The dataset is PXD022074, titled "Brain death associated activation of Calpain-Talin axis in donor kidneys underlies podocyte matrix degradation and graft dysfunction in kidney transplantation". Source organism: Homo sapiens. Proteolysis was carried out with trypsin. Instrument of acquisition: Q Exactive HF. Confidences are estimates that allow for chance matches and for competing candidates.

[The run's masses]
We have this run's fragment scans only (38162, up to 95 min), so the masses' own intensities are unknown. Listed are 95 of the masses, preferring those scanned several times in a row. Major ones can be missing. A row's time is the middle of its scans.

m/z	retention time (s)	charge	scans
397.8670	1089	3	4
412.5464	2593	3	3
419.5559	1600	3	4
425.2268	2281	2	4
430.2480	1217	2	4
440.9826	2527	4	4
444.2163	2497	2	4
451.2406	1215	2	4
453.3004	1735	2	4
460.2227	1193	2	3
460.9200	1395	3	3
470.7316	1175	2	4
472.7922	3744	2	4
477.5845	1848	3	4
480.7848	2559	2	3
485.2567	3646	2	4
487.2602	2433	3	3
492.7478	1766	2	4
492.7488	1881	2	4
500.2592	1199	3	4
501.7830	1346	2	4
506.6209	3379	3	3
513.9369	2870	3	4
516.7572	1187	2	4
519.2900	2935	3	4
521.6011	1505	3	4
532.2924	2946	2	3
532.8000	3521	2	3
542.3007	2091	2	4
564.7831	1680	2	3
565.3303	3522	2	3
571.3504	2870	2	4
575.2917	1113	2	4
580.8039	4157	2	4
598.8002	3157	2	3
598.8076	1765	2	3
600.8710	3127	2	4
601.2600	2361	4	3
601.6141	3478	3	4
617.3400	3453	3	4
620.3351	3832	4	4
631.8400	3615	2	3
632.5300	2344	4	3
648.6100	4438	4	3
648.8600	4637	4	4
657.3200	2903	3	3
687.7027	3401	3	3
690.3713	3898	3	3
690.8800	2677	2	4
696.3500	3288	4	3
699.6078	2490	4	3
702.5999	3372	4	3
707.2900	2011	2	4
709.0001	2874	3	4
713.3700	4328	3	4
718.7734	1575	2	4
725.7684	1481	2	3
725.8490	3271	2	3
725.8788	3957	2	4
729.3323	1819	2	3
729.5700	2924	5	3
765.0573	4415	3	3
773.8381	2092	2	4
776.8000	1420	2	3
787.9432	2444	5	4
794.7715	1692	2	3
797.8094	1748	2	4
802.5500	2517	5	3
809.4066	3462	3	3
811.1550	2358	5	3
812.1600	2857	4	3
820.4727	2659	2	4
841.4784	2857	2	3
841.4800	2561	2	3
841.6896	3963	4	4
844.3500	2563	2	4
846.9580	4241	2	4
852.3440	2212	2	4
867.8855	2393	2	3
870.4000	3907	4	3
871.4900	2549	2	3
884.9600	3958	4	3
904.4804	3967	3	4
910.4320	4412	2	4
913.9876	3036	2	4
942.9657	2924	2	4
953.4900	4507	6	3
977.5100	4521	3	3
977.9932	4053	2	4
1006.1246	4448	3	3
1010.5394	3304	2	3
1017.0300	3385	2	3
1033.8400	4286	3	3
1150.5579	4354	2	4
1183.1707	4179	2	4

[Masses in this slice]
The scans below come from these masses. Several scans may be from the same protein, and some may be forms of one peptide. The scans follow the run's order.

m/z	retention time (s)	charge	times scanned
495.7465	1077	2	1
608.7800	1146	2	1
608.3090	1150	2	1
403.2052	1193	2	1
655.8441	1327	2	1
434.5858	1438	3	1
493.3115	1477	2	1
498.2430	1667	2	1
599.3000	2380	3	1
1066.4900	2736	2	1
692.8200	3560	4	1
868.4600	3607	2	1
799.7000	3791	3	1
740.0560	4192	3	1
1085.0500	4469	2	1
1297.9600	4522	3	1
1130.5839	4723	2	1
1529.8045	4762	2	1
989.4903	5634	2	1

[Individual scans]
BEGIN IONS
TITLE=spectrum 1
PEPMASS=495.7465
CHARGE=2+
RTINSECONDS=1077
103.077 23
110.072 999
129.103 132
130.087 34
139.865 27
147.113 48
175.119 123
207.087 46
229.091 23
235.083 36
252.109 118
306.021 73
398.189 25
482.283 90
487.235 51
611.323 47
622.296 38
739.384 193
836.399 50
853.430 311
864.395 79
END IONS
Suggested sequence: HNQELHGR (almost certain, 99%)
Ions assigned: 175.119 -> y1, 482.283 -> y4, 611.323 -> y5, 739.384 -> y6, 853.430 -> y7, 252.109 -> b2, 622.296 -> b5, 836.399 -> y7-NH3, 235.083 -> b2-NH3, 487.235 -> precursor-NH3++, 110.072 -> H immonium

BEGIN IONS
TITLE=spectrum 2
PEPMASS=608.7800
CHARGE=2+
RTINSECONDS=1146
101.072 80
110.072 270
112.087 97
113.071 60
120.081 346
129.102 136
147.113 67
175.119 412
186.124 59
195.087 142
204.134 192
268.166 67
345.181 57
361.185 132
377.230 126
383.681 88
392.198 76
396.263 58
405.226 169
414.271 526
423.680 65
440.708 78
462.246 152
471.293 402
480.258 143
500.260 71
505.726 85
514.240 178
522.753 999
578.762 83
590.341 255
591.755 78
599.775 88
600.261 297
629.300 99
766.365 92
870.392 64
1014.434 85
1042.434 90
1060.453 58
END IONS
Suggested sequence: GDFNHERGER (highly likely, 90%)
Ions assigned: 175.119 -> y1, 361.185 -> y3, 392.198 -> y6++, 522.753 -> y8++, 1042.434 -> b9, 500.260 -> y4-NH3, 629.300 -> y5-NH3, 766.365 -> y6-NH3, 383.681 -> y6-NH3++, 440.708 -> y7-NH3++, 514.240 -> y8-NH3++, 1014.434 -> a9, 599.775 -> precursor-H2O++, 600.261 -> precursor-NH3++, 110.072 -> H immonium, 112.087 -> R-NH3 immonium, 120.081 -> F immonium

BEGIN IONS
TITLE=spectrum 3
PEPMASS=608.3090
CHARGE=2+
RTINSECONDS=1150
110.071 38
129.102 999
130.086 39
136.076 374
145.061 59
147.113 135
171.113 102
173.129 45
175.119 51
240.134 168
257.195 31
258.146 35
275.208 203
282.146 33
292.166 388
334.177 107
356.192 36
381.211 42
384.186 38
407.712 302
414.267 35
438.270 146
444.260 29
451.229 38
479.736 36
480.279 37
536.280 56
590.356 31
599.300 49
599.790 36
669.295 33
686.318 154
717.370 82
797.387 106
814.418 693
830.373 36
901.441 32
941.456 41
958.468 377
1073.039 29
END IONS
Suggested sequence: GSLGSPGNRENK (almost certain, 99%)
Ions assigned: 147.113 -> y1, 717.370 -> y6, 814.418 -> y7, 407.712 -> y7++, 901.441 -> y8, 451.229 -> y8++, 958.468 -> y9, 479.736 -> y9++, 536.280 -> y10++, 145.061 -> b2, 258.146 -> b3, 129.102 -> y1-H2O, 130.086 -> y1-NH3, 797.387 -> y7-NH3, 941.456 -> y9-NH3, 240.134 -> b3-H2O, 384.186 -> b5-H2O, 599.300 -> precursor-H2O++, 599.790 -> precursor-NH3++, 171.113 -> int LG

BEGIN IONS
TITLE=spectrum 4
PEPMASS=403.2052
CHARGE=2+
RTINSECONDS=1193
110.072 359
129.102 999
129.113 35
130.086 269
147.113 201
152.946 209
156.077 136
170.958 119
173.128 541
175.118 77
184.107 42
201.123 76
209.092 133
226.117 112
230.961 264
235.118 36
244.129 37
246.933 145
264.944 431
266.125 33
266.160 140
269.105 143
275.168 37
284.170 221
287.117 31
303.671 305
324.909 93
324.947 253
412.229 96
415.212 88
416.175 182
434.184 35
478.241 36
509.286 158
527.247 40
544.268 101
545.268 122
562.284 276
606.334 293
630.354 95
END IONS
Suggested sequence: KDGKDDK (highly likely, 90%)
Ions assigned: 147.113 -> y1, 562.284 -> y5, 244.129 -> b2, 544.268 -> b5, 129.102 -> y1-H2O, 130.086 -> y1-NH3, 226.117 -> b2-H2O, 527.247 -> b5-NH3

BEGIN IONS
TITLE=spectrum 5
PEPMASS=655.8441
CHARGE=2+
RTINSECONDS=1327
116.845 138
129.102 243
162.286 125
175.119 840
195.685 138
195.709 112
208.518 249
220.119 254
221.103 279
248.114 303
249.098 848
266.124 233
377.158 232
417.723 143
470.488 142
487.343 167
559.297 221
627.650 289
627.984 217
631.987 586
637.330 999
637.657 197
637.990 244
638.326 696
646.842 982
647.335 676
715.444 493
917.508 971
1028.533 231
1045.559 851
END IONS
Suggested sequence: QHQSDVEALKR (almost certain, 99%)
Ions assigned: 175.119 -> y1, 487.343 -> y4, 715.444 -> y6, 917.508 -> y8, 1045.559 -> y9, 266.124 -> b2, 1028.533 -> y9-NH3, 248.114 -> b2-H2O, 249.098 -> b2-NH3, 377.158 -> b3-NH3, 646.842 -> precursor-H2O++, 647.335 -> precursor-NH3++

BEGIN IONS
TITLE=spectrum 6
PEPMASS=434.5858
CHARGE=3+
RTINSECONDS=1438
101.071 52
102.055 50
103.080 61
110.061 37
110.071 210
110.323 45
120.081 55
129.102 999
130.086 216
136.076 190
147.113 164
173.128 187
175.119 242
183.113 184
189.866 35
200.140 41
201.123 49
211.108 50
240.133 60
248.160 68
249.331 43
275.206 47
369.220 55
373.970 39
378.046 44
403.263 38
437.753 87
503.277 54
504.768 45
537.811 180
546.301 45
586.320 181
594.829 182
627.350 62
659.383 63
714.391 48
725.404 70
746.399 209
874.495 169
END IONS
Suggested sequence: LNSIKDVEQKK (almost certain, 99%)
Ions assigned: 147.113 -> y1, 275.206 -> y2, 403.263 -> y3, 746.399 -> y6, 874.495 -> y7, 437.753 -> y7++, 537.811 -> y9++, 594.829 -> y10++, 129.102 -> y1-H2O, 130.086 -> y1-NH3, 586.320 -> y10-NH3++, 211.108 -> b2-NH3, 200.140 -> a2, 101.071 -> Q immonium, 102.055 -> E immonium

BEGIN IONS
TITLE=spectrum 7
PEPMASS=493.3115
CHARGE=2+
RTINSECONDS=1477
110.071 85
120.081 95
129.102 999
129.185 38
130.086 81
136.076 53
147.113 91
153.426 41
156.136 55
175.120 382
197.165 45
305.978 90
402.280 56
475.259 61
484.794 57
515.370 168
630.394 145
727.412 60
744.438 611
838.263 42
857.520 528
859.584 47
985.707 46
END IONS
Suggested sequence: KLNDLVKR (almost certain, 99%)
Ions assigned: 175.120 -> y1, 402.280 -> y3, 515.370 -> y4, 630.394 -> y5, 744.438 -> y6, 857.520 -> y7, 727.412 -> y6-NH3, 484.794 -> precursor-NH3++

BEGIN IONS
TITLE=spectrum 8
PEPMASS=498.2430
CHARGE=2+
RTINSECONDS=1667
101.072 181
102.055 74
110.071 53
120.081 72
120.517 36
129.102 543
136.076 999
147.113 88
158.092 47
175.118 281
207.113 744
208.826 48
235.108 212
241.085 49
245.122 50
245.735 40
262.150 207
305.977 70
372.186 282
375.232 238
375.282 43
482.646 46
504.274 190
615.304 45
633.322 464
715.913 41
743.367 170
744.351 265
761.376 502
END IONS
Suggested sequence: AYQEELSR (almost certain, 99%)
Ions assigned: 175.118 -> y1, 262.150 -> y2, 375.232 -> y3, 504.274 -> y4, 633.322 -> y5, 761.376 -> y6, 235.108 -> b2, 158.092 -> y1-NH3, 245.122 -> y2-NH3, 615.304 -> y5-H2O, 743.367 -> y6-H2O, 744.351 -> y6-NH3, 372.186 -> y6-H2O++, 207.113 -> a2, 101.072 -> Q immonium, 102.055 -> E immonium, 136.076 -> Y immonium

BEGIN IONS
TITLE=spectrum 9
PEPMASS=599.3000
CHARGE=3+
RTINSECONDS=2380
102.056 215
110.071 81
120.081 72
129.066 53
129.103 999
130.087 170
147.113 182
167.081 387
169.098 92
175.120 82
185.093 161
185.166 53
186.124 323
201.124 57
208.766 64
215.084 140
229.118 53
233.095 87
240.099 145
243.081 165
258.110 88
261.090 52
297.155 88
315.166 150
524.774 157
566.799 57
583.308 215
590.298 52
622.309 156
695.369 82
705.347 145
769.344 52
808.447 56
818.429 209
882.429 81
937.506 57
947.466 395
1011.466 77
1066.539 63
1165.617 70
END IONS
Suggested sequence: EMEQIVEEEEKFKK (highly likely, 90%)
Ions assigned: 147.113 -> y1, 808.447 -> y6, 937.506 -> y7, 1066.539 -> y8, 1165.617 -> y9, 583.308 -> y9++, 261.090 -> b2, 129.103 -> y1-H2O, 130.087 -> y1-NH3, 524.774 -> y8-H2O++, 695.369 -> y11-NH3++, 243.081 -> b2-H2O, 102.056 -> a1, 233.095 -> a2, 120.081 -> F immonium
Further peaks fit a co-eluting peptide: GKELM[+15.9949]WNFR/2 at m/z 598.80, with 175.120 -> y1, 186.124 -> b2, 315.166 -> b3, 622.309 -> y4, 769.344 -> y5, 882.429 -> y6, 1011.466 -> y7

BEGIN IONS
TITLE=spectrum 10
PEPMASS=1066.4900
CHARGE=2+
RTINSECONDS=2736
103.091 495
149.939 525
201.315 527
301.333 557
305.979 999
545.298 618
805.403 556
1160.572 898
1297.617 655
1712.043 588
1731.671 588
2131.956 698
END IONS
Suggested sequence: SLAEMESSHQQVMEELQR (about even, 60%)
Ions assigned: 545.298 -> y4, 805.403 -> y6, 1160.572 -> y9, 1297.617 -> y10

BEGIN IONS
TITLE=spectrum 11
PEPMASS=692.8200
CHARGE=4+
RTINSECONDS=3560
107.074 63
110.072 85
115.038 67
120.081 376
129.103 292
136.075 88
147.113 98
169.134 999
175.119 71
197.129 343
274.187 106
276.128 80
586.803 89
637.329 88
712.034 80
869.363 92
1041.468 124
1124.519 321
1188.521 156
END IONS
Suggested sequence: KYEEGFDPYSMFTPEQIMGKDVR with an M+1 precursor (about even, 60%)
Ions assigned: 175.119 -> y1, 274.187 -> y2, 586.803 -> y10++, 637.329 -> y11++, 869.363 -> b7, 120.081 -> F immonium, 136.075 -> Y immonium

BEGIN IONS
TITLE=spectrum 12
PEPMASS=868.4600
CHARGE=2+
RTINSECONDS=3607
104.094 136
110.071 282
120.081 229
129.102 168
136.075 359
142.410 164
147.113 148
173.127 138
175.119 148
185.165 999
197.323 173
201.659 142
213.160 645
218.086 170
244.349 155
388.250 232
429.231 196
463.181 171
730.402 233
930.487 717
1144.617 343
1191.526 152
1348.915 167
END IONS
Suggested sequence: IVTDYTLAEAEAALQK (highly likely, 90%)
Ions assigned: 147.113 -> y1, 388.250 -> y3, 730.402 -> y7, 930.487 -> y9, 1144.617 -> y11, 213.160 -> b2, 429.231 -> b4, 129.102 -> y1-H2O, 185.165 -> a2, 136.075 -> Y immonium

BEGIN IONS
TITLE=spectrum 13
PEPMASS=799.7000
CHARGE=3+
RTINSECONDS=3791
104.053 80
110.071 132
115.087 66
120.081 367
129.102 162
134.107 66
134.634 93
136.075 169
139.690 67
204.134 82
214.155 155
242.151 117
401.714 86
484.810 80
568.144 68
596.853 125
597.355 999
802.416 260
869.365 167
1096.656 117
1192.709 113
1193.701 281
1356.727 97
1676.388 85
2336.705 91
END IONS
Suggested sequence: KYEEGFDPYSMFTPEQIMGK (about even, 60%)
Ions assigned: 204.134 -> y2, 802.416 -> y7, 401.714 -> y7++, 869.365 -> b7, 129.102 -> y1-H2O, 104.053 -> M immonium, 120.081 -> F immonium, 136.075 -> Y immonium

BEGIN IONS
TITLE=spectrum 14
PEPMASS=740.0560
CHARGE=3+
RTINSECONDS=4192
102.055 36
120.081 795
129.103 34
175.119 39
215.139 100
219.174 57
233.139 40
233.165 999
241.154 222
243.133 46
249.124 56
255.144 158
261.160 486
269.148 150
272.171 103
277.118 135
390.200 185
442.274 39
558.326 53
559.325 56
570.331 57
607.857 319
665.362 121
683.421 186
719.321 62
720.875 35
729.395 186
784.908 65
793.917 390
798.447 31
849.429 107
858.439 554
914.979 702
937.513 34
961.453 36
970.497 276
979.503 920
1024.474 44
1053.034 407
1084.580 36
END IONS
Suggested sequence: LFELEEQDLFRDIQGLPR (almost certain, 99%)
Ions assigned: 175.119 -> y1, 272.171 -> y2, 442.274 -> y4, 570.331 -> y5, 683.421 -> y6, 798.447 -> y7, 607.857 -> y10++, 665.362 -> y11++, 729.395 -> y12++, 793.917 -> y13++, 858.439 -> y14++, 914.979 -> y15++, 979.503 -> y16++, 1053.034 -> y17++, 261.160 -> b2, 390.200 -> b3, 255.144 -> y2-NH3, 937.513 -> y8-NH3, 1084.580 -> y9-NH3, 720.875 -> y12-NH3++, 784.908 -> y13-H2O++, 849.429 -> y14-H2O++, 970.497 -> y16-H2O++, 233.165 -> a2, 215.139 -> int EL-CO, 243.133 -> int EL, 249.124 -> int FE-CO, 277.118 -> int FE, 102.055 -> E immonium, 120.081 -> F immonium

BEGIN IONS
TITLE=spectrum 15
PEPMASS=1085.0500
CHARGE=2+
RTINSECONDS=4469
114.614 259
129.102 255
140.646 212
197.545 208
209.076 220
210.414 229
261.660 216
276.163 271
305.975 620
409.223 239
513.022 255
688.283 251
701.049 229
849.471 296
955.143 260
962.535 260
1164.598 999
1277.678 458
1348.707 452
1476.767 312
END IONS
Suggested sequence: NSQSYIQAISDLNNLVFSR (highly likely, 90%)
Ions assigned: 409.223 -> y3, 849.471 -> y7, 962.535 -> y8, 1164.598 -> y10, 1277.678 -> y11, 1348.707 -> y12, 1476.767 -> y13

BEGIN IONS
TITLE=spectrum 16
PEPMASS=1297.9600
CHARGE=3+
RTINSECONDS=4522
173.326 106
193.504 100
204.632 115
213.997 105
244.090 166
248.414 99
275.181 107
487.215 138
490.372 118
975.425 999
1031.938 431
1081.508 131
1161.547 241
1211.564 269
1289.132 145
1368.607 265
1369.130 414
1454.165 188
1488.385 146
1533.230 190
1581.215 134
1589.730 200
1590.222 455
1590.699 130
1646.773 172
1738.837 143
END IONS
Suggested sequence: DQTAALLN[+0.9840]SAGLGAADLFVLPANC[+57.0215]GSSDGC[+57.0215]EELERLR (highly likely, 85%)
Ions assigned: 1161.547 -> y9, 975.425 -> y17++, 1081.508 -> y19++, 1211.564 -> y21++, 1368.607 -> y25++, 1590.222 -> y30++, 1646.773 -> y31++, 1738.837 -> y33++, 244.090 -> b2, 487.215 -> b5, 1581.215 -> y30-H2O++

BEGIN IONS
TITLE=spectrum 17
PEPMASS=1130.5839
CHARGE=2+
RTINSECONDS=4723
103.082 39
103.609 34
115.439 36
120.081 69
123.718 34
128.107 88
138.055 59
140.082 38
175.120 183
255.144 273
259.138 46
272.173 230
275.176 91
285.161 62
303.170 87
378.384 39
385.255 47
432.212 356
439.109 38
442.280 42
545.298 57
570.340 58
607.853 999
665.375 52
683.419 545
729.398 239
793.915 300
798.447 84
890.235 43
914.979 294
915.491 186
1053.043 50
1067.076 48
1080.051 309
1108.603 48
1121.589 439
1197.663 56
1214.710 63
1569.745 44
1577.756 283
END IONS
Relative to scan 14, this peptide measures about 42.01 Da heavier. The peaks in common include scan 14's y6, y7, y10++, y11++, y12++, y13++, y15++ and y17++. Shifted by that mass: scan 14's b2 to 303.170, b3 to 432.212.
Suggested sequence: [+42.0106]-LFELEEQDLFRDIQGLPR (highly likely, 90%)
Ions assigned: 175.120 -> y1, 272.173 -> y2, 385.255 -> y3, 442.280 -> y4, 570.340 -> y5, 683.419 -> y6, 798.447 -> y7, 1214.710 -> y10, 607.853 -> y10++, 665.375 -> y11++, 729.398 -> y12++, 793.915 -> y13++, 914.979 -> y15++, 1053.043 -> y17++, 303.170 -> b2, 432.212 -> b3, 545.298 -> b4, 1577.756 -> b12, 255.144 -> y2-NH3, 1197.663 -> y10-NH3, 285.161 -> b2-H2O, 128.107 -> a1, 275.176 -> a2, 1121.589 -> precursor-H2O++, 120.081 -> F immonium

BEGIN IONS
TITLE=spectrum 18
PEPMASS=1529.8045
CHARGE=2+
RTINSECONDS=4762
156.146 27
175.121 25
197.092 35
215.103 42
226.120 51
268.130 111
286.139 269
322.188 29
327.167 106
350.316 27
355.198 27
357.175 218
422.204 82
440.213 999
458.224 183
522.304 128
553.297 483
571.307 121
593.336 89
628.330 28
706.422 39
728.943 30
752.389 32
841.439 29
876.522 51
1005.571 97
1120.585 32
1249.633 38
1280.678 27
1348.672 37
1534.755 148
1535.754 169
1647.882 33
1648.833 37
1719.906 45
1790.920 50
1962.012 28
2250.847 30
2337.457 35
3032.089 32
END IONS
Suggested sequence: [+42.0106]-ATAATIPSVATATAAALGEVEDEGLLASLFR (almost certain, 99%)
Ions assigned: 175.121 -> y1, 322.188 -> y2, 522.304 -> y4, 593.336 -> y5, 706.422 -> y6, 876.522 -> y8, 1005.571 -> y9, 1120.585 -> y10, 1249.633 -> y11, 1534.755 -> y14, 1647.882 -> y15, 1962.012 -> y19, 215.103 -> b2, 286.139 -> b3, 357.175 -> b4, 458.224 -> b5, 571.307 -> b6, 197.092 -> b2-H2O, 268.130 -> b3-H2O, 440.213 -> b5-H2O, 553.297 -> b6-H2O, 355.198 -> int PSVA, 1535.754 -> y14 iso1

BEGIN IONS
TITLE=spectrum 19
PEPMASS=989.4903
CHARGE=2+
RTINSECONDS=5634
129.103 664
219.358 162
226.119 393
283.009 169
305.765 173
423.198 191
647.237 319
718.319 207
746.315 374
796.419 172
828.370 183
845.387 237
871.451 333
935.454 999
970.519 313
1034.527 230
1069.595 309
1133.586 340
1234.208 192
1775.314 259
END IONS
Suggested sequence: [+42.0106]-SNKC[+57.0215]DVVVVGGGISGM[+15.9949]AAAK (highly likely, 90%)
Ions assigned: 935.454 -> y11, 1034.527 -> y12, 1133.586 -> y13, 647.237 -> b5, 746.315 -> b6, 845.387 -> b7, 129.103 -> y1-H2O, 970.519 -> y12-CH4SO, 1069.595 -> y13-CH4SO, 828.370 -> b7-NH3, 718.319 -> a6

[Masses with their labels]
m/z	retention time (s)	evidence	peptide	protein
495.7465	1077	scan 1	HNQELHGR	TRIOBP
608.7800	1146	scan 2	GDFNHERGER	ATP1B1
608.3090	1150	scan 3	GSLGSPGNRENK	USH1C
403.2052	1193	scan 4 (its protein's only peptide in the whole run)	KDGKDDK	CDK8 (rests on one peptide)
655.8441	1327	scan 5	QHQSDVEALKR	TRIOBP
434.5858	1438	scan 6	LNSIKDVEQKK	ABCE1
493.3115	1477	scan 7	KLNDLVKR	EHD2
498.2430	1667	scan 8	AYQEELSR	TRIOBP
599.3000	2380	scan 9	EMEQIVEEEEKFKK	USH1C
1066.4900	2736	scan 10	SLAEMESSHQQVMEELQR (uncertain)	TRIOBP, if the peptide is right
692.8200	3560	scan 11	KYEEGFDPYSMFTPEQIMGKDVR with an M+1 precursor (uncertain)	USH1C, if the peptide is right
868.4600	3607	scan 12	IVTDYTLAEAEAALQK	USH1C
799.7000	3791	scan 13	KYEEGFDPYSMFTPEQIMGK (uncertain)	USH1C, if the peptide is right
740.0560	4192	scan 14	LFELEEQDLFRDIQGLPR	EHD2
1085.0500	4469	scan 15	NSQSYIQAISDLNNLVFSR	CYP4A11
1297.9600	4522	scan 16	DQTAALLN[+0.9840]SAGLGAADLFVLPANC[+57.0215]GSSDGC[+57.0215]EELERLR	IRGQ
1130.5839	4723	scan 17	[+42.0106]-LFELEEQDLFRDIQGLPR	EHD2
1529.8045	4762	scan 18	[+42.0106]-ATAATIPSVATATAAALGEVEDEGLLASLFR	COG8
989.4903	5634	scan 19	[+42.0106]-SNKC[+57.0215]DVVVVGGGISGM[+15.9949]AAAK	MAOB

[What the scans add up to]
- Scans 1, 5 and 8: 3 peptides of TRIO and F-actin-binding protein (TRIOBP, Q9H2D6). These scans cover residues 2165-2172, 2190-2200 and 2243-2250 of its 2365 residues. Scan 10 may belong here too.
- Scans 3, 9 and 12: 3 peptides of Harmonin (USH1C, Q9Y6N9). These scans cover residues 197-208, 359-372 and 509-524 of its 552 residues. Scans 11 and 13 may belong here too.
- Scans 7, 14 and 17: 2 peptides of EH domain-containing protein 2 (EHD2, Q9NZN4). These scans cover residues 270-287 and 293-300 of its 543 residues.